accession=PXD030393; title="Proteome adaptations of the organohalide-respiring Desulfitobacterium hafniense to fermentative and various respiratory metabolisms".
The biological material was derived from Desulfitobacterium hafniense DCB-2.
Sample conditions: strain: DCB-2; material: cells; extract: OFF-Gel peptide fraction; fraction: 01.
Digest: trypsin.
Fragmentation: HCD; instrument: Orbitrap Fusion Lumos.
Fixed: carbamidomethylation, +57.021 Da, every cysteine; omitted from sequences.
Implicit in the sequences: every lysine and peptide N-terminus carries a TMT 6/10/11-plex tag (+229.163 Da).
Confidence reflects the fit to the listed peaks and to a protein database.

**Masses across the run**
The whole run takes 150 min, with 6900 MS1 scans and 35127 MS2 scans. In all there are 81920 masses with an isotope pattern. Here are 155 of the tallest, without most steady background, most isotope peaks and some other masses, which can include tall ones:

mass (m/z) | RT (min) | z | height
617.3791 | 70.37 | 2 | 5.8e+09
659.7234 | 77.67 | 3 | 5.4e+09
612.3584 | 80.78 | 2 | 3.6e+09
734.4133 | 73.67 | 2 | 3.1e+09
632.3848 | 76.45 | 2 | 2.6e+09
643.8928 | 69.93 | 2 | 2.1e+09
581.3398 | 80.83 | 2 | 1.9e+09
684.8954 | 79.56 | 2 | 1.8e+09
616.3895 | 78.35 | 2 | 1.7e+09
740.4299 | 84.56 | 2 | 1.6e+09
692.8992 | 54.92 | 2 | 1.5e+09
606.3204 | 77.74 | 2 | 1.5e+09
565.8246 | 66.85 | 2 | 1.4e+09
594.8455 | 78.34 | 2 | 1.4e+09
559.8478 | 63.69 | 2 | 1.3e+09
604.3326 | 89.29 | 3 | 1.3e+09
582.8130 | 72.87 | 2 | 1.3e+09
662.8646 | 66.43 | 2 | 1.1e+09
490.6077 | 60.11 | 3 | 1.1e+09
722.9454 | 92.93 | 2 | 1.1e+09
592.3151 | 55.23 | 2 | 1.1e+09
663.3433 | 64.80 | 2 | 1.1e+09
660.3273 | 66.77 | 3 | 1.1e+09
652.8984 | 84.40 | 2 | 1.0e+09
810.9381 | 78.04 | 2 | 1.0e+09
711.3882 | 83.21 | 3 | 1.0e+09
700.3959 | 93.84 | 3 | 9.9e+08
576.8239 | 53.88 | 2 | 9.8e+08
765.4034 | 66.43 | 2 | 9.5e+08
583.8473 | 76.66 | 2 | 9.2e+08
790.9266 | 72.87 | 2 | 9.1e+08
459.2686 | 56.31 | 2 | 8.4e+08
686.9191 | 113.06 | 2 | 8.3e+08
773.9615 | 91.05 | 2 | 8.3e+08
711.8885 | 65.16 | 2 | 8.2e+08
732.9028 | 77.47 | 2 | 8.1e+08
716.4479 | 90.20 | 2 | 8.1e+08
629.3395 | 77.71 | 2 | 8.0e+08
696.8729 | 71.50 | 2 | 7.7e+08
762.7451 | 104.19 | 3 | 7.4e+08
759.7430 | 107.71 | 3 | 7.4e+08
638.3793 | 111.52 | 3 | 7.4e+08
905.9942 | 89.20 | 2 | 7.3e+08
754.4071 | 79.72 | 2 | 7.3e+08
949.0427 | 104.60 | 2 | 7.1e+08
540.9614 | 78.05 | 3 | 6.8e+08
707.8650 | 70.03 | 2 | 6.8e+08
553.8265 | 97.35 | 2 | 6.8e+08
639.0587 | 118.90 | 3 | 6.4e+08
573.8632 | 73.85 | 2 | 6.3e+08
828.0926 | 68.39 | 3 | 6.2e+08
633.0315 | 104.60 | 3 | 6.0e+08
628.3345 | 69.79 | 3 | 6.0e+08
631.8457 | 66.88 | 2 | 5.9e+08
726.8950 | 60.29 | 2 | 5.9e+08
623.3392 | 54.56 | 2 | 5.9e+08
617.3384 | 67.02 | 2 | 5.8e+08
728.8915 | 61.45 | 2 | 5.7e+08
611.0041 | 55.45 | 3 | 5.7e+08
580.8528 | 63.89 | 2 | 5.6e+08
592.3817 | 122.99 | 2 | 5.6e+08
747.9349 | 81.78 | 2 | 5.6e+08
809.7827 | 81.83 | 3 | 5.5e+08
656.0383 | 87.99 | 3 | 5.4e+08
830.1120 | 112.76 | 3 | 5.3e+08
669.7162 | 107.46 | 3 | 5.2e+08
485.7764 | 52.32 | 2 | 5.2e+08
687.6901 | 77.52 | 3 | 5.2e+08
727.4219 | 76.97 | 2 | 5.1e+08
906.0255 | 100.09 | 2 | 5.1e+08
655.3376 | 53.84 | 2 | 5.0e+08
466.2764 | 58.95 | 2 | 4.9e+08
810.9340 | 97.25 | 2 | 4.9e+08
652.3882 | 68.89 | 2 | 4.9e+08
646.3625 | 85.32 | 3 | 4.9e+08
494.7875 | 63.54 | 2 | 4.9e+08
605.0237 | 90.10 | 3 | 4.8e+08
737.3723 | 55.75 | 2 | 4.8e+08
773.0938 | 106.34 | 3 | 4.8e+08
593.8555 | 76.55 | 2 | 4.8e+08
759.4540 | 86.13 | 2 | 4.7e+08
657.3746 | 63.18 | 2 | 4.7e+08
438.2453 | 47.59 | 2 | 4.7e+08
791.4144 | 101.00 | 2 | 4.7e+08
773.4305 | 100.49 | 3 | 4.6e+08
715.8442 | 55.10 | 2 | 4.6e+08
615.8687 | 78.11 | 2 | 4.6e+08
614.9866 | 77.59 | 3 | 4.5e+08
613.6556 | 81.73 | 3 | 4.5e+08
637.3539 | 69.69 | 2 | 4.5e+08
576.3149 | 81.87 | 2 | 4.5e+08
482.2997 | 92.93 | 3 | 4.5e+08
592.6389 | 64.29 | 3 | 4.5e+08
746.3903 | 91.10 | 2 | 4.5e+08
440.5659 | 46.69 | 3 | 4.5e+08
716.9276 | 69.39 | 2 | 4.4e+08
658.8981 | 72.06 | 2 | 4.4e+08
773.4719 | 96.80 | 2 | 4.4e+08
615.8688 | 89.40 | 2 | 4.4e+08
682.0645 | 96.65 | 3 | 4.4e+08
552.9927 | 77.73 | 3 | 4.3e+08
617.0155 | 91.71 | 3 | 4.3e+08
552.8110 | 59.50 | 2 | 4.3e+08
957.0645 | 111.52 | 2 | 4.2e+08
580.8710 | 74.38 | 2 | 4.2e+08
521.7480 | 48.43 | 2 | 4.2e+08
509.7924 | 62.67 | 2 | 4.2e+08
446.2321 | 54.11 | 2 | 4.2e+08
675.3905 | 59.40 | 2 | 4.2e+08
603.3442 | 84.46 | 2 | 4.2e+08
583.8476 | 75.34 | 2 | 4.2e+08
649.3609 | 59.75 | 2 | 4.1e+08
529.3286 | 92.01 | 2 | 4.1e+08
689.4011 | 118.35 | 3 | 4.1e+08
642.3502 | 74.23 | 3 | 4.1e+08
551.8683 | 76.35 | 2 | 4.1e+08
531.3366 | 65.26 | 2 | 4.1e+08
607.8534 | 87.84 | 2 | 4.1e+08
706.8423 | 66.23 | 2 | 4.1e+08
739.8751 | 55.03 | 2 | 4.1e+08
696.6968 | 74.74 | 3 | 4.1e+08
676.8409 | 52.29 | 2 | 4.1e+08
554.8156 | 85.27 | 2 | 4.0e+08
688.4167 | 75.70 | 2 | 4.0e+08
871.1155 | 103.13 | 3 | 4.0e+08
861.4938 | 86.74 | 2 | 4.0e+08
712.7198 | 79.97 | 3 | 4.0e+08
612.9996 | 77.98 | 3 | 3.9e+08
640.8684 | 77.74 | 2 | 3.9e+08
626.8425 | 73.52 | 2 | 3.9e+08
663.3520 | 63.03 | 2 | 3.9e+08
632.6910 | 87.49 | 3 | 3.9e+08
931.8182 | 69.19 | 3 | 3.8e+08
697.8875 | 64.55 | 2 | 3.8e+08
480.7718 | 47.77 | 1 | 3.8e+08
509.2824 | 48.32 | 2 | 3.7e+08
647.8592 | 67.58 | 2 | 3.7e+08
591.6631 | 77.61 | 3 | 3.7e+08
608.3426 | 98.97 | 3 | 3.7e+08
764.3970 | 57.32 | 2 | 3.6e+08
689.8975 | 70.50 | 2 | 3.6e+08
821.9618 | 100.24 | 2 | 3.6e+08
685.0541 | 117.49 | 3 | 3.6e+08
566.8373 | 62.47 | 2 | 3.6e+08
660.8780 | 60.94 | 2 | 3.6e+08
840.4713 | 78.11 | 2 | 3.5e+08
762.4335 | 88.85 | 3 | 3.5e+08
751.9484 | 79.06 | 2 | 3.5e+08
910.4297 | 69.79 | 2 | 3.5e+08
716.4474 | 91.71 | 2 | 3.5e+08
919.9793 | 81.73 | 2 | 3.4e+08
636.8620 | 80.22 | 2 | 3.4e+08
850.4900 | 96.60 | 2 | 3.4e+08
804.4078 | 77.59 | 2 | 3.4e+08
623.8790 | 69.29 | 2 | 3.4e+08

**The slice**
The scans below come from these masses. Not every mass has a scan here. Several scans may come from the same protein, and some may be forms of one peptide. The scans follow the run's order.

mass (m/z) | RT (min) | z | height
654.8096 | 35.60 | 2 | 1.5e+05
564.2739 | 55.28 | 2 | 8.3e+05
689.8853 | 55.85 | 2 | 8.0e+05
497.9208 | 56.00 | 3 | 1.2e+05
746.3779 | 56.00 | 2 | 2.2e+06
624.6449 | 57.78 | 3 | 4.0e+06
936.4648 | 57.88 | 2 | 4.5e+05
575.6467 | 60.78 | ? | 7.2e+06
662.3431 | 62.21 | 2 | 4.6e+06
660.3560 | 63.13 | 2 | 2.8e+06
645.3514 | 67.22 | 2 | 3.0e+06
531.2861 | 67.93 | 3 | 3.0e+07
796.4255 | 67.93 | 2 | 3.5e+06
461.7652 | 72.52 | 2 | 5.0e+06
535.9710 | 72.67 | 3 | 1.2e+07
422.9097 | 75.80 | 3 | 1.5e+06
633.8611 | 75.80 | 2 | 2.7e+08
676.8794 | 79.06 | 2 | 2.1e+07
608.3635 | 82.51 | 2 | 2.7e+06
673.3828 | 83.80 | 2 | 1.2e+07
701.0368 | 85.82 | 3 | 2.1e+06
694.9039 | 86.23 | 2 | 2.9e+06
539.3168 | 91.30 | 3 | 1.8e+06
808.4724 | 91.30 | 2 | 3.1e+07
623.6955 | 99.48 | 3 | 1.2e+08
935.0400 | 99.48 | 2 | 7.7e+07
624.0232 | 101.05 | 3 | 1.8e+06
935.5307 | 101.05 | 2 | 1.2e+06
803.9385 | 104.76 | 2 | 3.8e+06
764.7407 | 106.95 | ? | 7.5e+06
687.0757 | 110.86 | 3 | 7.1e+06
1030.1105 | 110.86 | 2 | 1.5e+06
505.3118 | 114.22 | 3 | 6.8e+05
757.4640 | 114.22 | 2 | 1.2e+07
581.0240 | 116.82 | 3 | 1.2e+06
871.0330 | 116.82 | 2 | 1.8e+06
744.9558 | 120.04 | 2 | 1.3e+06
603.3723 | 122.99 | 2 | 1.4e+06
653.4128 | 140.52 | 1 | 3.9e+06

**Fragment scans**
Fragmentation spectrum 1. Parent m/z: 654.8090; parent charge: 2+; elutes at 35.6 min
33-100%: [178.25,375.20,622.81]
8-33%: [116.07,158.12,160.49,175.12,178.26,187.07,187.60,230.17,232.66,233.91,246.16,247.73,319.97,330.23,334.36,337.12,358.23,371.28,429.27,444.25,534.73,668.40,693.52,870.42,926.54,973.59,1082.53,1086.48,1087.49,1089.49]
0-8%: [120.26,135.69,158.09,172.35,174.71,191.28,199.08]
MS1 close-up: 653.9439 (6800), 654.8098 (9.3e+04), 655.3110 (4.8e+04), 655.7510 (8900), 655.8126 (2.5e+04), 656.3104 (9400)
Annotated peaks: y1 +R (175.12) | y2 +A (246.16) | y3 +E (375.20) | b1 +Q (358.23) | b2 +A (429.27) | y1-NH3 (158.09) | b7-CH4SO (870.42) | a1 (330.23) | precursor-CH4SO 2+ (622.81) | intact tag (230.17)
Potential peptides: {"QAM(ox)GEGDEAR": "99%"}
From: Zinc finger SWIM domain protein (Dhaf_2005, B8FRC7)

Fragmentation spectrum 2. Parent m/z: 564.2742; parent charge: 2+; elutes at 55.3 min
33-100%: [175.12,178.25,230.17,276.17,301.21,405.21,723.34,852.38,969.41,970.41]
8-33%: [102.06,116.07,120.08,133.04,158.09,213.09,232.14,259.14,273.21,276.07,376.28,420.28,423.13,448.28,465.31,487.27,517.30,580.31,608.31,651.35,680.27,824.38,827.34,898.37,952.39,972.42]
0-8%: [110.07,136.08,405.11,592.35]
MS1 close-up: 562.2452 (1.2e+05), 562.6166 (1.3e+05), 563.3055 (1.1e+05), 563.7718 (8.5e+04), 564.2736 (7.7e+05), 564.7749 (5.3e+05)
Annotated peaks: y1 +R (175.12) | y2 +T (276.17) | y3 +E (405.21) | y5 +CD (680.27) | y6 +F (827.34) | b1 +A (301.21) | b2 +F (448.28) | b3 +C (608.31) | b4 +D (723.34) | b5 +E (852.38) | y1-NH3 (158.09) | y2-NH3 (259.14) | a1 (273.21) | a2 (420.28) | a3 (580.31) | a5 (824.38) | internal CD (276.07) | internal CDE (405.11) | internal FCD (423.13) | immonium E (102.06) | immonium F (120.08) | immonium C(cam) (133.04) | intact tag (230.17)
Potential peptides: {"AFCDETR": "99%"}
From: Transcriptional regulator, ArsR family (Dhaf_3114, B8G076)

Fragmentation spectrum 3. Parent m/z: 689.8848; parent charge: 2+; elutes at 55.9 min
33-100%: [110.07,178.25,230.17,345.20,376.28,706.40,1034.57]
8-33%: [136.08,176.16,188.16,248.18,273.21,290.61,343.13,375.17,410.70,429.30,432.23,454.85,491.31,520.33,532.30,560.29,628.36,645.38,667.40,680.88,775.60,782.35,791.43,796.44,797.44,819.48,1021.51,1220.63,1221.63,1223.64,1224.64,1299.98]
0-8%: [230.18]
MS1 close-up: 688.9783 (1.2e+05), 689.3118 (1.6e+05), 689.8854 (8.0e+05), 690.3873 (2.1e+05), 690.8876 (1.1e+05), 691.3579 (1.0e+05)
Annotated peaks: -
Potential peptides: no peptide assigned

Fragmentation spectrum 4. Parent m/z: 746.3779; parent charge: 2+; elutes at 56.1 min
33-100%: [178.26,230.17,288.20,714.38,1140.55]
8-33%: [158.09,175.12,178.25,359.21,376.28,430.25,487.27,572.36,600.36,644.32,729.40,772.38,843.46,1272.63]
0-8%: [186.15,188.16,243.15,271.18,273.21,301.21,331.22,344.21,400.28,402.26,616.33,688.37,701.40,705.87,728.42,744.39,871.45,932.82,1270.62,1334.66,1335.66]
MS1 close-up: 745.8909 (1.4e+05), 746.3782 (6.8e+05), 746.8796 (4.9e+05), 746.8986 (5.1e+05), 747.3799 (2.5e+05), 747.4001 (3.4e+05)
Annotated peaks: y1 +R (175.12) | y2 +I (288.20) | b1 +N (344.21) | b4 +NGE (644.32) | b5 +Q (772.38) | b6 +V (871.45) | y1-NH3 (158.09) | y2-NH3 (271.18) | b9-CH4SO (1140.55) | a4 (616.33) | a5 (744.39) | a6 (843.46) | precursor-CH4SO 2+ (714.38) | intact tag (230.17)
Potential peptides: {"NNGEQVM(ox)ADIR": "99%"}
From: CRISPR-associated helicase Cas3 (Dhaf_3933, B8FSG0)

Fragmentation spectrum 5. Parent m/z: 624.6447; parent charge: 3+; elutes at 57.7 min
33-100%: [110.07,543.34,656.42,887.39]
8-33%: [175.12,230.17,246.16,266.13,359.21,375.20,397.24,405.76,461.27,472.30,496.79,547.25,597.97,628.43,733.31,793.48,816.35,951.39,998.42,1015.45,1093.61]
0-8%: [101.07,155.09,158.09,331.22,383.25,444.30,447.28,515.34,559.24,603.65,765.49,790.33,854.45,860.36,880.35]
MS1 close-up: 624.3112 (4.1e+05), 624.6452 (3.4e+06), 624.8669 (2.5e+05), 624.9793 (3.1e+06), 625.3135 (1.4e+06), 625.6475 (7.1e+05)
Compared with scan 1, the neutral mass is about 563.31 Da heavier. Recurring here: that scan's y1, y2 and y3.
Annotated peaks: y1 +R (175.12) | y2 +A (246.16) | y3 +E (375.20) | y5 +GD (547.25) | y7 +GE (733.31) | y8 +M(ox) (880.35) | y9 +A (951.39) | b1 +E (359.21) | b2 +I (472.30) | b3 +A (543.34) | b4 +I (656.42) | b5 +H (793.48) | b5 2+ (397.24) | b6 2+ +Q (461.27) | b7 2+ +A (496.79) | y1-NH3 (158.09) | y8-CH4SO (816.35) | y9-CH4SO (887.39) | y10-CH4SO (1015.45) | a1 (331.22) | a2 (444.30) | a3 (515.34) | a4 (628.43) | a5 (765.49) | internal HQ (266.13) | immonium Q (101.07) | immonium H (110.07) | intact tag (230.17)
Potential peptides: {"EIAIHQAM(ox)GEGDEAR": "99%"}
From: Zinc finger SWIM domain protein (Dhaf_2005, B8FRC7)

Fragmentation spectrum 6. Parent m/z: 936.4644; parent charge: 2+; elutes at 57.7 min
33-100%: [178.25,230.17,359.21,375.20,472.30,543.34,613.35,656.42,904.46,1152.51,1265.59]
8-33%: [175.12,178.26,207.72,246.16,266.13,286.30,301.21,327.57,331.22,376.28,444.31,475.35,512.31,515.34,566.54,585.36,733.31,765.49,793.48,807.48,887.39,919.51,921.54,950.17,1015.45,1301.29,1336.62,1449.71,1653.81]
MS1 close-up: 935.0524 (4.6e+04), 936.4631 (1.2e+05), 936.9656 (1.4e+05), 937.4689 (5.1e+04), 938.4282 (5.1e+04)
Same neutral mass as scan 5, in a different charge state and at about the same time. The peaks in common include that scan's b2, b3, b4, b5, y1, y2, y3 and y7.
Annotated peaks: y1 +R (175.12) | y2 +A (246.16) | y3 +E (375.20) | y7 (733.31) | b1 +E (359.21) | b2 +I (472.30) | b3 +A (543.34) | b4 +I (656.42) | b5 +H (793.48) | b6 +Q (921.54) | y9-CH4SO (887.39) | y10-CH4SO (1015.45) | y11-CH4SO (1152.51) | y12-CH4SO (1265.59) | y13-CH4SO (1336.62) | y14-CH4SO (1449.71) | a1 (331.22) | a2 (444.31) | a3 (515.34) | precursor-CH4SO 2+ (904.46) | intact tag (230.17)
Potential peptides: {"EIAIHQAM(ox)GEGDEAR": "99%"}
From: Zinc finger SWIM domain protein (Dhaf_2005, B8FRC7)

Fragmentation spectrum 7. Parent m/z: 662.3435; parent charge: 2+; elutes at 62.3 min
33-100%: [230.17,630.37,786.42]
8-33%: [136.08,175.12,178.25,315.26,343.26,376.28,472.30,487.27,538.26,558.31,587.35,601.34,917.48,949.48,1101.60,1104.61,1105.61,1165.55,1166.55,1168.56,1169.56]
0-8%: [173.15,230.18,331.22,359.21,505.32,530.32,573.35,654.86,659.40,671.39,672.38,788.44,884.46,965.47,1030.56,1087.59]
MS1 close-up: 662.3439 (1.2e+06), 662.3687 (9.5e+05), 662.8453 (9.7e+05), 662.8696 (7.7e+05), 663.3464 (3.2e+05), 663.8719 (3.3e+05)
Annotated peaks: y1 +R (175.12) | y4 +YAE (538.26) | y8 (965.47) | b1 +E (359.21) | b2 +Q (487.27) | b3 +A (558.31) | b4 +I (671.39) | b5 +D (786.42) | b6 +Y (949.48) | a1 (331.22) | a3 (530.32) | immonium Y (136.08) | intact tag (230.17)
Potential peptides: {"EQAIDYAER": "99%"}
From: Diguanylate cyclase/phosphodiesterase with PAS/PAC sensor(S) (Dhaf_2313, B8FTB0)

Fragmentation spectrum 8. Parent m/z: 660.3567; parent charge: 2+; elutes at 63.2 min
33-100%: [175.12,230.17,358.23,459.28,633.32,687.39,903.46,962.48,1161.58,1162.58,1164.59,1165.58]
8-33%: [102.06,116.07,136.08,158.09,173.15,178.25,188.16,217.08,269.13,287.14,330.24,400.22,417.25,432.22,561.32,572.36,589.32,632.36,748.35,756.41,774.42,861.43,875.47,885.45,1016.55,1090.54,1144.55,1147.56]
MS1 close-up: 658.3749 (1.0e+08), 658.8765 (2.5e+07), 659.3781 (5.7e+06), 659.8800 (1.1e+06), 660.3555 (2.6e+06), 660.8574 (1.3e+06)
Annotated peaks: y1 +R (175.12) | y3 +IE (417.25) | y5 +SE (633.32) | y6 +D (748.35) | y7 +I (861.43) | y8 +T (962.48) | b1 +Q (358.23) | b2 +T (459.28) | b3 +I (572.36) | b4 +D (687.39) | b5 +S (774.42) | b6 +E (903.46) | b7 +I (1016.55) | y1-NH3 (158.09) | y2-NH3 (287.14) | y3-NH3 (400.22) | b5-H2O (756.41) | b6-H2O (885.45) | a1 (330.24) | a6 (875.47) | internal SE (217.08) | immonium E (102.06) | intact tag (230.17)
Potential peptides: {"QTIDSEIER": "99%"}
From: Anti-sigma F factor antagonist (Dhaf_3440, B8FPM6)

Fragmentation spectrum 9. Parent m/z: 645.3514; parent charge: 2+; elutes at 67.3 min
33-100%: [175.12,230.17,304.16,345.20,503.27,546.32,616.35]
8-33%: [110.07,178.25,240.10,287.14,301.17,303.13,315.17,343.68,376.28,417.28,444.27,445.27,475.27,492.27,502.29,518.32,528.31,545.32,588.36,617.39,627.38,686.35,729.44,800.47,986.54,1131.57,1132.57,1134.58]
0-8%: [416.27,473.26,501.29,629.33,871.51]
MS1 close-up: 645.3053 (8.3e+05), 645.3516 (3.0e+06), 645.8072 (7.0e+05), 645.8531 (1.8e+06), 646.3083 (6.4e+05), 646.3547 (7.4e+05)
Annotated peaks: y1 +R (175.12) | y2 +E (304.16) | b3 +GSE (503.27) | b4 +L (616.35) | b5 +L (729.44) | b6 +A (800.47) | b7 +A (871.51) | b8 +D (986.54) | y2-NH3 (287.14) | a3 (475.27) | a4 (588.36) | intact tag (230.17)
Potential peptides: {"GSELLAADER": "99%"}
From: CRISPR-associated helicase Cas3 (Dhaf_3933, B8FSG0)

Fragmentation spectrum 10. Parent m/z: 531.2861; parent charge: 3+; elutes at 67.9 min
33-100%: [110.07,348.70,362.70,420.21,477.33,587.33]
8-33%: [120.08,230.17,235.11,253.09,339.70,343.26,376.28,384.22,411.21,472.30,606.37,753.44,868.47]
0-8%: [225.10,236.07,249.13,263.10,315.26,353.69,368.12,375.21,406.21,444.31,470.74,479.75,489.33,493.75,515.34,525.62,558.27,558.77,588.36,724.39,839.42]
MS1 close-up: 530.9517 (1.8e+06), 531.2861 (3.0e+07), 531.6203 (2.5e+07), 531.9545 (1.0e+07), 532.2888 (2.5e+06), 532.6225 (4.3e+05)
Annotated peaks: y1 +K (376.28) | y2 +T (477.33) | y3 +E (606.37) | y4 +F (753.44) | y5 +D (868.47) | b1 +I (343.26) | b2 +E (472.30) | b3 +D (587.33) | b4 +H (724.39) | b4 2+ (362.70) | b5 +D (839.42) | b5 2+ (420.21) | b6 2+ +F (493.75) | b7 2+ +E (558.27) | y3-H2O (588.36) | b4-H2O 2+ (353.69) | b5-H2O 2+ (411.21) | a1 (315.26) | a2 (444.31) | internal DH-CO (225.10) | internal DF-CO (235.11) | internal DH (253.09) | internal DF (263.10) | internal DHD (368.12) | immonium H (110.07) | immonium F (120.08) | intact tag (230.17) | b7 2+ iso1 (558.77)
Potential peptides: {"IEDHDFETK": "99%"}
From: Translation initiation factor IF-3 (infC, B8FZK0)

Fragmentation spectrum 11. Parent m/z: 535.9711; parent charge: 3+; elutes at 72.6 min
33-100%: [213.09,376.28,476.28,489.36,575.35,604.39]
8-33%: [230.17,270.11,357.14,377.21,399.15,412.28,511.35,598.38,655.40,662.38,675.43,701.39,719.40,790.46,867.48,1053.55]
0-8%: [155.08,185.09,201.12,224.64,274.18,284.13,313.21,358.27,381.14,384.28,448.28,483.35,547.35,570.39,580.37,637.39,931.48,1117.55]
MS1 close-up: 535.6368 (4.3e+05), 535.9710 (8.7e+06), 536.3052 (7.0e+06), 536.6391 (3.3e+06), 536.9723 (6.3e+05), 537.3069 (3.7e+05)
Annotated peaks: -
Potential peptides: no confident match

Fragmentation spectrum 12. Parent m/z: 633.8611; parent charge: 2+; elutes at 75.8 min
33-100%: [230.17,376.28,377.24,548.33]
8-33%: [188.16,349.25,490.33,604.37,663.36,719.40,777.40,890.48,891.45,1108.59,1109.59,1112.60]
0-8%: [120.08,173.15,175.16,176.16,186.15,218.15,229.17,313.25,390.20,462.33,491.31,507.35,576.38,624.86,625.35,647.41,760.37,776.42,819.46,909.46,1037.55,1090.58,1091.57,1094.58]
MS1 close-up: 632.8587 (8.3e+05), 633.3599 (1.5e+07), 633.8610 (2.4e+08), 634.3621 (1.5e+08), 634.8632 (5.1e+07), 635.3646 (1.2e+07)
Annotated peaks: y1 +K (376.28) | y2 +D (491.31) | y3 +G (548.33) | y4 +D (663.36) | y5 +N (777.40) | y6 +L (890.48) | b1 +F (377.24) | b2 +L (490.33) | b3 +N (604.37) | b4 +D (719.40) | b5 +G (776.42) | b6 +D (891.45) | y5-NH3 (760.37) | a1 (349.25) | a2 (462.33) | a3 (576.38) | precursor-H2O 2+ (624.86) | precursor-NH3 2+ (625.35) | immonium F (120.08) | intact tag (230.17)
Potential peptides: {"FLNDGDK": "99%"}
From: Translation initiation factor IF-3 (infC, B8FZK0)

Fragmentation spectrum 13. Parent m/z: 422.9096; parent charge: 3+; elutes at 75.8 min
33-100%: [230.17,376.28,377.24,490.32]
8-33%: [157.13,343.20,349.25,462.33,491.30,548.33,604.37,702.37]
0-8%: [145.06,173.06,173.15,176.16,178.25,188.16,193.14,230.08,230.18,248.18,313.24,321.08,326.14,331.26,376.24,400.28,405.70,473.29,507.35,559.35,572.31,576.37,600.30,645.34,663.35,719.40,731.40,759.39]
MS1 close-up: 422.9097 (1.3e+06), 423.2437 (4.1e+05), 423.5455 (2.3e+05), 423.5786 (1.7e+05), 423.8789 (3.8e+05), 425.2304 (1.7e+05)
The same neutral mass as scan 12, at another charge and at about the same time. Shared peaks include that scan's b1, b2, b3, b4, y1, y2, y3 and y4.
Annotated peaks: y1 +K (376.28) | y2 +D (491.30) | y3 +G (548.33) | y4 +D (663.35) | b1 +F (377.24) | b2 +L (490.32) | b3 +N (604.37) | b4 +D (719.40) | y2-H2O (473.29) | y4-H2O (645.34) | b4-NH3 (702.37) | b5-NH3 (759.39) | a1 (349.25) | a2 (462.33) | a3 (576.37) | internal DG-CO (145.06) | internal DG (173.06) | internal ND (230.08) | intact tag (230.17)
Potential peptides: {"FLNDGDK": "99%"}
From: Translation initiation factor IF-3 (infC, B8FZK0)

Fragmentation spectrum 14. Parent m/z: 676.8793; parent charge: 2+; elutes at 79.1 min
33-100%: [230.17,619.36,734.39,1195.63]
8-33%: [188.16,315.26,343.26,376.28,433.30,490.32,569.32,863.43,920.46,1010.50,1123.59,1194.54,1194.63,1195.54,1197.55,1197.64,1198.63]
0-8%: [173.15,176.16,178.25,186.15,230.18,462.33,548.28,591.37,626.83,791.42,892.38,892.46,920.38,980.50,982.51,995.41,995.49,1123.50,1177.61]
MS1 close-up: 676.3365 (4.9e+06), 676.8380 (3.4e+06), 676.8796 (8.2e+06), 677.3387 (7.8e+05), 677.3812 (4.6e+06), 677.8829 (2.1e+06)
Annotated peaks: y1 +K (376.28) | y2 +G (433.30) | y6 (863.43) | y7 +F (1010.50) | b1 +L (343.26) | b2 +F (490.32) | b3 +E (619.36) | b4 +D (734.39) | b5 +G (791.42) | b6 +E (920.46) | a1 (315.26) | a2 (462.33) | a3 (591.37) | a6 (892.46) | intact tag (230.17)
Potential peptides: {"LFEDGEGK": "99%"}
From: D-aminoacyl-tRNA deacylase (dtd, B8FQT8)

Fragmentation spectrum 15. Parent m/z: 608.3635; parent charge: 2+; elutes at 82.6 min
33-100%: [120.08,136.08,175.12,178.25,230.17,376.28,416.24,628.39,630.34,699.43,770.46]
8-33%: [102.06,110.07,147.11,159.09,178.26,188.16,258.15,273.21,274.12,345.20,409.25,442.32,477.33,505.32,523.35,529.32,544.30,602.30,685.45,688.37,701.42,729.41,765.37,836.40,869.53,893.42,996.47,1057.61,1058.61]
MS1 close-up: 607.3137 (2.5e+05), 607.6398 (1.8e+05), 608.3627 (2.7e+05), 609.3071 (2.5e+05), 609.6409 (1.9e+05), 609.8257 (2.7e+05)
Annotated peaks: -
Potential peptides: no reliable match

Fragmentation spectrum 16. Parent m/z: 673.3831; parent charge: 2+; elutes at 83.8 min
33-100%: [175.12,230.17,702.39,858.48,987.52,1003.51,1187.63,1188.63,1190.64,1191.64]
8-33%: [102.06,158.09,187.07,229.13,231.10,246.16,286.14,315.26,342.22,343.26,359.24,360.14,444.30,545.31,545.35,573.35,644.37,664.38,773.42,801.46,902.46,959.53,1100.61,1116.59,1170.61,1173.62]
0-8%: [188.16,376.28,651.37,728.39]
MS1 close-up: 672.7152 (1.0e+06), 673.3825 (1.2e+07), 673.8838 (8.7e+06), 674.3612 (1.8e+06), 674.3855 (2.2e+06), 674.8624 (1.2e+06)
Annotated peaks: y1 +R (175.12) | y2 +A (246.16) | y3 +L (359.24) | y5 +GE (545.31) | y6 +V (644.37) | y7 +E (773.42) | y8 +E (902.46) | y9 +T (1003.51) | b1 +L (343.26) | b2 +T (444.30) | b3 +E (573.35) | b4 +E (702.39) | b5 +V (801.46) | b6 +G (858.48) | b7 +E (987.52) | b8 +L (1100.61) | y1-NH3 (158.09) | y2-NH3 (229.13) | y3-NH3 (342.22) | a1 (315.26) | a3 (545.35) | a7 (959.53) | precursor-H2O 2+ (664.38) | internal GE (187.07) | internal TE (231.10) | internal EVG (286.14) | internal TEE (360.14) | immonium E (102.06) | intact tag (230.17)
Potential peptides: {"LTEEVGELAR": "99%"}
From: MazG nucleotide pyrophosphohydrolase (Dhaf_0830, B8FX07)

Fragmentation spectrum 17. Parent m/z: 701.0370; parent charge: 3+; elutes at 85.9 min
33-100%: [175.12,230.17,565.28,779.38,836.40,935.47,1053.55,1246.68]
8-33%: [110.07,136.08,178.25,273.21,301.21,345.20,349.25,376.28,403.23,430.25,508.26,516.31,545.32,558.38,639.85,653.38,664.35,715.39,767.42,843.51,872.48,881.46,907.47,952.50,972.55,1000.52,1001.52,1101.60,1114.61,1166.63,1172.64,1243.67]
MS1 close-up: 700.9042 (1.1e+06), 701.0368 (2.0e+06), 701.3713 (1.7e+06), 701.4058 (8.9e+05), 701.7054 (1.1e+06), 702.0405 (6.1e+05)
Annotated peaks: y1 +R (175.12) | y3 +LD (403.23) | y4 +I (516.31) | y5 +H (653.38) | y6 +N (767.42) | y7 +N (881.46) | y8 +A (952.50) | y9 +T (1053.55) | y10 +I (1166.63) | b1 +D (345.20) | b2 +Y (508.26) | b3 +G (565.28) | b4 +V (664.35) | b5 +D (779.38) | b6 +G (836.40) | b7 +V (935.47) | a7 (907.47) | immonium H (110.07) | immonium Y (136.08) | intact tag (230.17)
Potential peptides: {"DYGVDGVITANNHILDR": "99%"}
From: Capsule synthesis protein CapA domain-containing protein (Dhaf_0820, B8FWZ7)

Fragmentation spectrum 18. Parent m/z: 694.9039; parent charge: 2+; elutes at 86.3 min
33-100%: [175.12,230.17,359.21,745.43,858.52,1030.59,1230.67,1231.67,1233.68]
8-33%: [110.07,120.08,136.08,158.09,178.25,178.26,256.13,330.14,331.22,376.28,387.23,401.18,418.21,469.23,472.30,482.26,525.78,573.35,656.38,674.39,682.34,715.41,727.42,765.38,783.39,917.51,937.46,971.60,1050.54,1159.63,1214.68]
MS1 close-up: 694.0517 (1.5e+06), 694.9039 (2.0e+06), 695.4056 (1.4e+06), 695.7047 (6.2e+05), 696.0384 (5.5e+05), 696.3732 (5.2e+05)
Annotated peaks: y1 +R (175.12) | y4 +AGD (418.21) | y7 +ALI (715.41) | y9 +TT (917.51) | y10 +L (1030.59) | b1 +E (359.21) | b2 +L (472.30) | b3 +T (573.35) | b4 +T (674.39) | b5 +A (745.43) | b6 +L (858.52) | b7 +I (971.60) | b10 +AGD (1214.68) | y1-NH3 (158.09) | y3-NH3 (330.14) | y4-NH3 (401.18) | b4-H2O (656.38) | b5-H2O (727.42) | a1 (331.22) | internal LTTA (387.23) | intact tag (230.17)
Potential peptides: {"ELTTALIAGDR": "99%"}
From: CRISPR-associated helicase Cas3 (Dhaf_3933, B8FSG0)

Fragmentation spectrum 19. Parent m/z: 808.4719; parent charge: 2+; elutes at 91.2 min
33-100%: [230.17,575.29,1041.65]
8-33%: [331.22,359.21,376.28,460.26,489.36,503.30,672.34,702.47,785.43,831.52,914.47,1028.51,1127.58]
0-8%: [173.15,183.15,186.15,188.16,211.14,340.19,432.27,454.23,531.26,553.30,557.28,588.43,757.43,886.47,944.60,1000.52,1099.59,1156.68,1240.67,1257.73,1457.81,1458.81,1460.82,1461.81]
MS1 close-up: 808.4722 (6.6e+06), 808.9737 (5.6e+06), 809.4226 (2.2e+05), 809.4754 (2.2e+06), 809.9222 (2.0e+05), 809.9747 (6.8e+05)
Annotated peaks: y1 +K (376.28) | y2 +L (489.36) | y3 +V (588.43) | y4 +N (702.47) | y5 +E (831.52) | y6 +I (944.60) | y7 +P (1041.65) | y8 +D (1156.68) | y9 +T (1257.73) | b1 +E (359.21) | b2 +T (460.26) | b3 +D (575.29) | b4 +P (672.34) | b5 +I (785.43) | b6 +E (914.47) | b7 +N (1028.51) | b8 +V (1127.58) | b9 +L (1240.67) | b3-H2O (557.28) | a1 (331.22) | a2 (432.27) | a5 (757.43) | a6 (886.47) | a7 (1000.52) | a8 (1099.59) | internal PI-CO (183.15) | internal PI (211.14) | internal PIE (340.19) | internal PIEN (454.23) | internal PIENV (553.30) | intact tag (230.17)
Potential peptides: {"ETDPIENVLK": "99%"}
From: Putative signal transduction protein with CBS domains (Dhaf_2578, B8FV96)

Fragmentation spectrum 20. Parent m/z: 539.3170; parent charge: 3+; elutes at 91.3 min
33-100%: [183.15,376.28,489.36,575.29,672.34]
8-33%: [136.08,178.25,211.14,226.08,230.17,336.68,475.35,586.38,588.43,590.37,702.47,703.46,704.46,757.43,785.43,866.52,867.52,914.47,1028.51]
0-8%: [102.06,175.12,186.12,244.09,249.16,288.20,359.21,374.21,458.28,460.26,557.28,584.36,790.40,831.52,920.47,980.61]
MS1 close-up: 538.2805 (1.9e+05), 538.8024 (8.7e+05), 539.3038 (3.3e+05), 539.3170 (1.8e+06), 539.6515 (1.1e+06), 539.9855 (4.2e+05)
The same neutral mass as scan 19, at another charge and at about the same time. Recurring here: that scan's b5, b6, b7, y1, y2, y3, y4 and y5.
Annotated peaks: y1 +K (376.28) | y2 +L (489.36) | y3 +V (588.43) | y4 +N (702.47) | y5 +E (831.52) | b1 +E (359.21) | b2 +T (460.26) | b3 +D (575.29) | b4 +P (672.34) | b5 +I (785.43) | b6 +E (914.47) | b7 +N (1028.51) | b3-H2O (557.28) | a5 (757.43) | internal PI-CO (183.15) | internal PI (211.14) | internal EN-H2O (226.08) | internal EN (244.09) | immonium E (102.06) | intact tag (230.17)
Potential peptides: {"ETDPIENVLK": "99%"}
From: Putative signal transduction protein with CBS domains (Dhaf_2578, B8FV96)

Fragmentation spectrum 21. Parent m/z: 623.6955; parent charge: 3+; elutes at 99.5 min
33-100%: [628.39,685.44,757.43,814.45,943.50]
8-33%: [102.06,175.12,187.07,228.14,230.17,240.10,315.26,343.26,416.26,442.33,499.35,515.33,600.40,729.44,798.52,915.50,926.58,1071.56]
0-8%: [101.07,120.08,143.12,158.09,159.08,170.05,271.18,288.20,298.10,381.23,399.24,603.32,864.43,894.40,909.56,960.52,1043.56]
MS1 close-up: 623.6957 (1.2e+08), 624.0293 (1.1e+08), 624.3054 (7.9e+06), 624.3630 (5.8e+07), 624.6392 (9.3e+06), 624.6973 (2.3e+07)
Annotated peaks: y1 +R (175.12) | y2 +L (288.20) | y3 +Q (416.26) | y4 +V (515.33) | y6 +GI (685.44) | y7 +L (798.52) | y8 +Q (926.58) | b1 +L (343.26) | b2 +V (442.33) | b3 +G (499.35) | b4 +E (628.39) | b5 +E (757.43) | b6 +G (814.45) | b7 +E (943.50) | b8 +Q (1071.56) | y1-NH3 (158.09) | y2-NH3 (271.18) | y3-NH3 (399.24) | y8-NH3 (909.56) | a1 (315.26) | a4 (600.40) | a5 (729.44) | a7 (915.50) | a8 (1043.56) | internal GE-CO (159.08) | internal GE (187.07) | internal VQ (228.14) | immonium Q (101.07) | immonium E (102.06) | intact tag (230.17)
Potential peptides: {"LVGEEGEQLGIVQLR": "99%"}
From: Translation initiation factor IF-3 (infC, B8FZK0)

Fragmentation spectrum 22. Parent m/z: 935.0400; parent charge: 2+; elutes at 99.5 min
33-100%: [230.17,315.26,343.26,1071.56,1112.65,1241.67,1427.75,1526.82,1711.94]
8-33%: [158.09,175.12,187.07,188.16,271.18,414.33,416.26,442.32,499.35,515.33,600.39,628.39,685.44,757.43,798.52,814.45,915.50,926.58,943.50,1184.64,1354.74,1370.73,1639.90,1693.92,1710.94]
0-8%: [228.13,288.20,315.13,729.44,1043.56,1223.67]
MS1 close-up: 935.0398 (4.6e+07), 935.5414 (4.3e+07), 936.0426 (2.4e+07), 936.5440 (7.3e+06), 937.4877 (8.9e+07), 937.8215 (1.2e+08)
Same neutral mass as scan 21, at another charge and at about the same time. Shared peaks include scan 21's b8, y1, y2, y3, y4, y6, y7 and y8.
Annotated peaks: y1 +R (175.12) | y2 +L (288.20) | y3 +Q (416.26) | y4 +V (515.33) | y6 +GI (685.44) | y7 +L (798.52) | y8 +Q (926.58) | y10 +GE (1112.65) | y12 +EE (1370.73) | y13 +G (1427.75) | y14 +V (1526.82) | b1 +L (343.26) | b2 +V (442.32) | b3 +G (499.35) | b4 +E (628.39) | b5 +E (757.43) | b6 +G (814.45) | b7 +E (943.50) | b8 +Q (1071.56) | b9 +L (1184.64) | b10 +G (1241.67) | b11 +I (1354.74) | y1-NH3 (158.09) | y2-NH3 (271.18) | a1 (315.26) | a2 (414.33) | a4 (600.39) | a5 (729.44) | a7 (915.50) | a8 (1043.56) | internal GE (187.07) | internal VQ (228.13) | internal GEQ (315.13) | intact tag (230.17)
Potential peptides: {"LVGEEGEQLGIVQLR": "99%"}
From: Translation initiation factor IF-3 (infC, B8FZK0)

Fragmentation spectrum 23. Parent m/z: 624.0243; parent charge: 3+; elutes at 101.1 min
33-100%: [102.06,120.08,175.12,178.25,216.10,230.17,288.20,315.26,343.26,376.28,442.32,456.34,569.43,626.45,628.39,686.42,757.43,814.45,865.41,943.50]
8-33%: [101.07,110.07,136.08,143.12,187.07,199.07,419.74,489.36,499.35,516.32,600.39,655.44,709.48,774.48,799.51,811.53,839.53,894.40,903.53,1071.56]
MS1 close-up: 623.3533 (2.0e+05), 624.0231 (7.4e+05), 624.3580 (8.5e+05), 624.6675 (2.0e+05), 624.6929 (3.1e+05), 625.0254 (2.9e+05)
Relative to scan 22, the neutral mass is about 0.99 Da heavier. Recurring here: that scan's b3, b4, b5, b6, b7, b8, y1 and y2. Shifted by that mass: that scan's y4 to 516.32, y6 to 686.42, y7 to 799.51.
Annotated peaks: y1 +R (175.12) | y2 +L (288.20) | y4 +VQ(deam) (516.32) | y6 +GI (686.42) | y7 +L (799.51) | b1 +L (343.26) | b2 +V (442.32) | b3 +G (499.35) | b4 +E (628.39) | b5 +E (757.43) | b6 +G (814.45) | b7 +E (943.50) | b8 +Q (1071.56) | a1 (315.26) | a4 (600.39) | internal GE (187.07) | immonium Q (101.07) | immonium E (102.06) | intact tag (230.17)
Potential peptides: {"LVGEEGEQLGIVQ(deam)LR": "98%"}
From: Translation initiation factor IF-3 (infC, B8FZK0)

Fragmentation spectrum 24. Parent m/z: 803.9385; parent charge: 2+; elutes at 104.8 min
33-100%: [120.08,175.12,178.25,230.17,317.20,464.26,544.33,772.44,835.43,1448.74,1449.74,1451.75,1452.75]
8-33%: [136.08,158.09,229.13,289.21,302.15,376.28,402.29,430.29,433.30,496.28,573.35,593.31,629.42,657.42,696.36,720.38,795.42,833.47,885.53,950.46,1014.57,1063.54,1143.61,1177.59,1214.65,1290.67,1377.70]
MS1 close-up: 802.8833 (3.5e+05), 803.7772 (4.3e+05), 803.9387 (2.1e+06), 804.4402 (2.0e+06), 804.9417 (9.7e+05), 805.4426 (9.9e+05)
Annotated peaks: y1 +R (175.12) | y4 +AFA (464.26) | y5 +E (593.31) | y7 +LE (835.43) | y8 +D (950.46) | y9 +I (1063.54) | y10 +N (1177.59) | y11 +L (1290.67) | b1 +S (317.20) | b2 +L (430.29) | b3 +N (544.33) | b4 +I (657.42) | b5 +D (772.44) | b6 +L (885.53) | b7 +E (1014.57) | b8 +E (1143.61) | b9 +A (1214.65) | y1-NH3 (158.09) | y2-NH3 (229.13) | a1 (289.21) | a2 (402.29) | a4 (629.42) | precursor-NH3 2+ (795.42) | immonium F (120.08) | intact tag (230.17)
Potential peptides: {"SLNIDLEEAFAR": "99%"}
From: MazG nucleotide pyrophosphohydrolase (Dhaf_0830, B8FX07)

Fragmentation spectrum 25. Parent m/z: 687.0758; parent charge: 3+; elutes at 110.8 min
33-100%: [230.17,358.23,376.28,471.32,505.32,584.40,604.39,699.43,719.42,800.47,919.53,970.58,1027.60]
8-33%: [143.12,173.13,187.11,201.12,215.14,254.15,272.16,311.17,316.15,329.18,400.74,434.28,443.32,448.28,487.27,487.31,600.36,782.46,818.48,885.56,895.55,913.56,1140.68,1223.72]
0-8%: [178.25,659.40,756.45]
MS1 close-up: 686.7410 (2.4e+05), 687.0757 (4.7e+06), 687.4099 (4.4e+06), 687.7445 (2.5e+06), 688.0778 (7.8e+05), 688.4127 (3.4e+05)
Annotated peaks: y1 +K (376.28) | y2 +E (505.32) | y3 +V (604.39) | y4 +D (719.42) | y5 +V (818.48) | y6 +T (919.53) | b1 +Q (358.23) | b2 +I (471.32) | b3 +I (584.40) | b4 +D (699.43) | b5 +T (800.47) | b6 +L (913.56) | b7 +G (970.58) | b8 +G (1027.60) | b9 +I (1140.68) | y2-H2O (487.31) | y5-H2O 2+ (400.74) | b5-H2O (782.46) | b6-H2O (895.55) | b10-H2O (1223.72) | a2 (443.32) | a6 (885.56) | internal TV-CO (173.13) | internal TV (201.12) | internal TL (215.14) | internal TLG-H2O (254.15) | internal TLG (272.16) | internal TVD (316.15) | internal TLGG (329.18) | intact tag (230.17)
Potential peptides: {"QIIDTLGGITVDVEK": "99%"}
From: Cell envelope-related transcriptional attenuator (Dhaf_4100, B8FTL7)

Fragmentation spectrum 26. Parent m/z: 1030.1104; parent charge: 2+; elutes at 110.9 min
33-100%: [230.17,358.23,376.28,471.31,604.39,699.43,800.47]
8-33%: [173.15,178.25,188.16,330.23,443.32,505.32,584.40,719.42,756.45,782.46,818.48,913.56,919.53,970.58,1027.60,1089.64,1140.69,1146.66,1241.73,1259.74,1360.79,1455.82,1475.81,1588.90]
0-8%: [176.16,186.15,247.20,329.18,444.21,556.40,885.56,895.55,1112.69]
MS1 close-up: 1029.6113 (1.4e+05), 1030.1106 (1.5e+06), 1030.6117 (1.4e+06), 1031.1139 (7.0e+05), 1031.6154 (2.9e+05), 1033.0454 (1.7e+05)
The same neutral mass as scan 25, in a different charge state and at about the same time. Shared peaks include that scan's b8, b9, y1, y2, y3, y4, y5 and y6.
Annotated peaks: y1 +K (376.28) | y2 +E (505.32) | y3 +V (604.39) | y4 +D (719.42) | y5 +V (818.48) | y6 +T (919.53) | y8 +GI (1089.64) | y9 +G (1146.66) | y10 +L (1259.74) | y11 +T (1360.79) | y12 +D (1475.81) | y13 +I (1588.90) | b1 +Q (358.23) | b2 +I (471.31) | b3 +I (584.40) | b4 +D (699.43) | b5 +T (800.47) | b6 +L (913.56) | b7 +G (970.58) | b8 +G (1027.60) | b9 +I (1140.69) | b10 +T (1241.73) | b12 +VD (1455.82) | b5-H2O (782.46) | b6-H2O (895.55) | a1 (330.23) | a2 (443.32) | a3 (556.40) | a6 (885.56) | a9 (1112.69) | internal TLGG (329.18) | intact tag (230.17)
Potential peptides: {"QIIDTLGGITVDVEK": "99%"}
From: Cell envelope-related transcriptional attenuator (Dhaf_4100, B8FTL7)

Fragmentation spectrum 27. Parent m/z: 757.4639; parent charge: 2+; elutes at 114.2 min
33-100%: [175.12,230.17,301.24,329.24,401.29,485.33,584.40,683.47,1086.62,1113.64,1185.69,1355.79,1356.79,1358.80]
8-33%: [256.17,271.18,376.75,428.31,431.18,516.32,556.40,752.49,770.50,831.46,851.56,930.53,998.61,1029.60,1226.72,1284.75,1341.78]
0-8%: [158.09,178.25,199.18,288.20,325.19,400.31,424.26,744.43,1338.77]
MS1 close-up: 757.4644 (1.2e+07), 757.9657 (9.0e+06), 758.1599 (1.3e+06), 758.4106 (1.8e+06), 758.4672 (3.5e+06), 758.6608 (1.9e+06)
Annotated peaks: y1 +R (175.12) | y2 +L (288.20) | y3 +L (401.29) | y4 +D (516.32) | y6 +VE (744.43) | y7 +S (831.46) | y8 +V (930.53) | y9 +V (1029.60) | y10 +G (1086.62) | y11 +V (1185.69) | b1 +V (329.24) | b2 +V (428.31) | b3 +G (485.33) | b4 +V (584.40) | b5 +V (683.47) | b6 +S (770.50) | b8 +VE (998.61) | b9 +D (1113.64) | b10 +L (1226.72) | y1-NH3 (158.09) | y2-NH3 (271.18) | b6-H2O (752.49) | b7-H2O (851.56) | a1 (301.24) | a2 (400.31) | a4 (556.40) | internal VGV (256.17) | internal SVED (431.18) | intact tag (230.17)
Potential peptides: {"VVGVVSVEDLLR": "99%"}
From: Putative signal transduction protein with CBS domains (Dhaf_2578, B8FV96)

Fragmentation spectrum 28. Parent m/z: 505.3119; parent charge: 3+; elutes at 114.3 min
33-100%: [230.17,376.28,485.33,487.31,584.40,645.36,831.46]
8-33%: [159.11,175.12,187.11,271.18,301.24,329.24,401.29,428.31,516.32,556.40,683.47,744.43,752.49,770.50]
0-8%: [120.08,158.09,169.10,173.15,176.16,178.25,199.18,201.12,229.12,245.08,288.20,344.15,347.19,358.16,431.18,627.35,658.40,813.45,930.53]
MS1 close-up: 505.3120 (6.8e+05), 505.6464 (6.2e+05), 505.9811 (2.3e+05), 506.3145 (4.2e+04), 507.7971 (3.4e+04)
The same neutral mass as scan 27, at another charge and at about the same time. The peaks in common include scan 27's b6, y1, y2, y3, y4, y6, y7 and y8.
Annotated peaks: y1 +R (175.12) | y2 +L (288.20) | y3 +L (401.29) | y4 +D (516.32) | y5 +E (645.36) | y6 +V (744.43) | y7 +S (831.46) | y8 +V (930.53) | b1 +V (329.24) | b2 +V (428.31) | b3 +G (485.33) | b4 +V (584.40) | b5 +V (683.47) | b6 +S (770.50) | y1-NH3 (158.09) | y2-NH3 (271.18) | y5-H2O (627.35) | y7-H2O (813.45) | b6-H2O (752.49) | a1 (301.24) | a4 (556.40) | internal VS-CO (159.11) | internal VS-H2O (169.10) | internal VS (187.11) | internal VE-CO (201.12) | internal VE (229.12) | internal ED (245.08) | internal VED (344.15) | internal EDL (358.16) | internal SVED (431.18) | intact tag (230.17)
Potential peptides: {"VVGVVSVEDLLR": "99%"}
From: Putative signal transduction protein with CBS domains (Dhaf_2578, B8FV96)

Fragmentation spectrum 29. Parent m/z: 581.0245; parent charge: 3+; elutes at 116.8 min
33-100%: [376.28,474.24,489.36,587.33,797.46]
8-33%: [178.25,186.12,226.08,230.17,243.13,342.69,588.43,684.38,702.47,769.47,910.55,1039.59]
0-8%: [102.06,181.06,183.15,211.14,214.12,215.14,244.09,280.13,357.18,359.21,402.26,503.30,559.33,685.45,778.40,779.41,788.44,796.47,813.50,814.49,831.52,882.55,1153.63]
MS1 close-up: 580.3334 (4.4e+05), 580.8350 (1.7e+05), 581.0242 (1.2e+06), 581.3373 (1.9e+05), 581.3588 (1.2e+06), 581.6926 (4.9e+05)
Annotated peaks: y1 +K (376.28) | y2 +L (489.36) | y3 +V (588.43) | y4 +N (702.47) | y5 +E (831.52) | b1 +E (359.21) | b2 +D (474.24) | b3 +L (587.33) | b4 +P (684.38) | b5 +L (797.46) | b6 +L (910.55) | b7 +E (1039.59) | b8 +N (1153.63) | y4-NH3 (685.45) | y5-H2O (813.50) | y5-NH3 (814.49) | a3 (559.33) | a5 (769.47) | a6 (882.55) | internal LP-CO (183.15) | internal NV-CO (186.12) | internal LP (211.14) | internal NV (214.12) | internal LE-CO (215.14) | internal EN-H2O (226.08) | internal LE (243.13) | internal EN (244.09) | internal LEN (357.18) | immonium E (102.06) | intact tag (230.17)
Potential peptides: {"EDLPLLENVLK": "99%"}
From: Capsule synthesis protein CapA domain-containing protein (Dhaf_0820, B8FWZ7)

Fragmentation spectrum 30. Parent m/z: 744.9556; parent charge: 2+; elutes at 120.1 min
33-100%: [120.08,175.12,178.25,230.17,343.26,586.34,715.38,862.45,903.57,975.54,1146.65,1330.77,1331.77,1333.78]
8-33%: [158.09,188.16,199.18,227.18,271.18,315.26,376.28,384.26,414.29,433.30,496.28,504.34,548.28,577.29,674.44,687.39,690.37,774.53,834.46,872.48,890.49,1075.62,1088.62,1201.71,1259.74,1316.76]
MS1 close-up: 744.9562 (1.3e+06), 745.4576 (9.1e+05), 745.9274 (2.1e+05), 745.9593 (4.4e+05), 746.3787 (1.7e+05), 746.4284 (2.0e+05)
Annotated peaks: y1 +R (175.12) | y6 (774.53) | y7 +E (903.57) | y9 +GD (1075.62) | y10 +A (1146.65) | b1 +L (343.26) | b2 +A (414.29) | b4 +GD (586.34) | b5 +E (715.38) | b6 +F (862.45) | b7 +L (975.54) | b8 +I (1088.62) | b9 +L (1201.71) | y1-NH3 (158.09) | y2-NH3 (271.18) | y3-NH3 (384.26) | a1 (315.26) | a5 (687.39) | a6 (834.46) | internal LI-CO (199.18) | internal LI (227.18) | immonium F (120.08) | intact tag (230.17)
Potential peptides: {"LAGDEFLILIR": "99%"}
From: Diguanylate cyclase/phosphodiesterase with PAS/PAC sensor(S) (Dhaf_2313, B8FTB0)

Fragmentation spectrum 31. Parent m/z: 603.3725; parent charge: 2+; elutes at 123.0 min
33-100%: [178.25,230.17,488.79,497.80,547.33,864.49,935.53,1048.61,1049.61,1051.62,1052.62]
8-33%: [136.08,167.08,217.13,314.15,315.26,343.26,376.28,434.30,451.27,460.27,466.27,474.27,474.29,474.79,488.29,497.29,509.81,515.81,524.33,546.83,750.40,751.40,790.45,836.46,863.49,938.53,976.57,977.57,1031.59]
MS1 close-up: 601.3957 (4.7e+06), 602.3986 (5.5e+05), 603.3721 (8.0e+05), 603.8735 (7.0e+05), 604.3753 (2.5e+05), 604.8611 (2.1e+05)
Annotated peaks: y1 +K (376.28) | y5 (750.40) | y6 +L (863.49) | b1 +L (343.26) | a1 (315.26) | intact tag (230.17)
Potential peptides: {"LLPM(diox)GGK": "40%"}
From: Anti-sigma F factor antagonist (Dhaf_3440, B8FPM6), if the peptide is right

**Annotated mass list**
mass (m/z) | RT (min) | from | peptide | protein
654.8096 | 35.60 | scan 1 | QAM(ox)GEGDEAR | Zinc finger SWIM domain protein (B8FRC7)
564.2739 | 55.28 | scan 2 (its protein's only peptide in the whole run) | AFCDETR | Transcriptional regulator, ArsR family (B8G076) (rests on one peptide)
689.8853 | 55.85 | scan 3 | unknown | -
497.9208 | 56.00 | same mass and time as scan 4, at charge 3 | NNGEQVM(ox)ADIR | CRISPR-associated helicase Cas3 (B8FSG0)
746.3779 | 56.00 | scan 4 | NNGEQVM(ox)ADIR | CRISPR-associated helicase Cas3 (B8FSG0)
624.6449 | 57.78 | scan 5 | EIAIHQAM(ox)GEGDEAR | Zinc finger SWIM domain protein (B8FRC7)
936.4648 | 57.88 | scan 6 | EIAIHQAM(ox)GEGDEAR | Zinc finger SWIM domain protein (B8FRC7)
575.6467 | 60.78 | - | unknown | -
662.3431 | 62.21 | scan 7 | EQAIDYAER | Diguanylate cyclase/phosphodiesterase with PAS/PAC sensor(S) (B8FTB0)
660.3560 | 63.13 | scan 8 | QTIDSEIER | Anti-sigma F factor antagonist (B8FPM6)
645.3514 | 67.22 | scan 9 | GSELLAADER | CRISPR-associated helicase Cas3 (B8FSG0)
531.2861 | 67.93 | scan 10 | IEDHDFETK | infC
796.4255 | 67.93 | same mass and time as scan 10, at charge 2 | IEDHDFETK | infC
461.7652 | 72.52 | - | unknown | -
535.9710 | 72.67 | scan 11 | unknown | -
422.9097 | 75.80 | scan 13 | FLNDGDK | infC
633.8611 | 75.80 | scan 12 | FLNDGDK | infC
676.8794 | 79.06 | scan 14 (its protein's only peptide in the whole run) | LFEDGEGK | dtd (rests on one peptide)
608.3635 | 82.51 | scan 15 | unknown | -
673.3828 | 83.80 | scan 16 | LTEEVGELAR | MazG nucleotide pyrophosphohydrolase (B8FX07)
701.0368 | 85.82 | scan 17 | DYGVDGVITANNHILDR | Capsule synthesis protein CapA domain-containing protein (B8FWZ7)
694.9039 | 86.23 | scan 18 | ELTTALIAGDR | CRISPR-associated helicase Cas3 (B8FSG0)
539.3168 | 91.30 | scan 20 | ETDPIENVLK | Putative signal transduction protein with CBS domains (B8FV96)
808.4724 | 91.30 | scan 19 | ETDPIENVLK | Putative signal transduction protein with CBS domains (B8FV96)
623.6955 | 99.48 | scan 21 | LVGEEGEQLGIVQLR | infC
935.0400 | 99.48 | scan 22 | LVGEEGEQLGIVQLR | infC
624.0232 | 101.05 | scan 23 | LVGEEGEQLGIVQ(deam)LR | infC
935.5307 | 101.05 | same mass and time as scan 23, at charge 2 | LVGEEGEQLGIVQ(deam)LR | infC
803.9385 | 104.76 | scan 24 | SLNIDLEEAFAR | MazG nucleotide pyrophosphohydrolase (B8FX07)
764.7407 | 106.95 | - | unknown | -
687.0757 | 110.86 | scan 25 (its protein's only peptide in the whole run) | QIIDTLGGITVDVEK | Cell envelope-related transcriptional attenuator (B8FTL7) (rests on one peptide)
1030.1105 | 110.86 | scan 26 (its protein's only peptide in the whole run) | QIIDTLGGITVDVEK | Cell envelope-related transcriptional attenuator (B8FTL7) (rests on one peptide)
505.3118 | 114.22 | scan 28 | VVGVVSVEDLLR | Putative signal transduction protein with CBS domains (B8FV96)
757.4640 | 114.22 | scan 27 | VVGVVSVEDLLR | Putative signal transduction protein with CBS domains (B8FV96)
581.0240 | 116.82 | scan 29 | EDLPLLENVLK | Capsule synthesis protein CapA domain-containing protein (B8FWZ7)
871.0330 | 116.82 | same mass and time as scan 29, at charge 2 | EDLPLLENVLK | Capsule synthesis protein CapA domain-containing protein (B8FWZ7)
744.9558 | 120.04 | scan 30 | LAGDEFLILIR | Diguanylate cyclase/phosphodiesterase with PAS/PAC sensor(S) (B8FTB0)
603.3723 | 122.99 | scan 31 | LLPM(diox)GGK (only a guess) | Anti-sigma F factor antagonist (B8FPM6), if the peptide is right
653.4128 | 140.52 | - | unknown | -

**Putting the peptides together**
- Scans 1, 5 and 6: 2 peptides of Zinc finger SWIM domain protein (Dhaf_2005, B8FRC7). These scans cover residues 358-372 of its 566 residues.
- Scans 4, 9 and 18: 3 peptides of CRISPR-associated helicase Cas3 (Dhaf_3933, B8FSG0). These scans cover residues 209-219, 248-258 and 485-494 of its 805 residues.
- Scans 7 and 30: 2 peptides of Diguanylate cyclase/phosphodiesterase with PAS/PAC sensor(S) (Dhaf_2313, B8FTB0). These scans cover residues 632-642 and 648-656 of its 981 residues.
- Scans 10, 12, 13, 21, 22 and 23: 3 peptides of Translation initiation factor IF-3 (infC, B8FZK0). These scans cover residues 45-59, 121-129 and 136-142 of its 198 residues.
- Scans 16 and 24: 2 peptides of MazG nucleotide pyrophosphohydrolase (Dhaf_0830, B8FX07). These scans cover residues 31-40 and 77-88 of its 107 residues.
- Scans 17 and 29: 2 peptides of Capsule synthesis protein CapA domain-containing protein (Dhaf_0820, B8FWZ7). These scans cover residues 141-157 and 398-408 of its 429 residues.
- Scans 19, 20, 27 and 28: 2 peptides of Putative signal transduction protein with CBS domains (Dhaf_2578, B8FV96). These scans cover residues 16-25 and 108-119 of its 124 residues.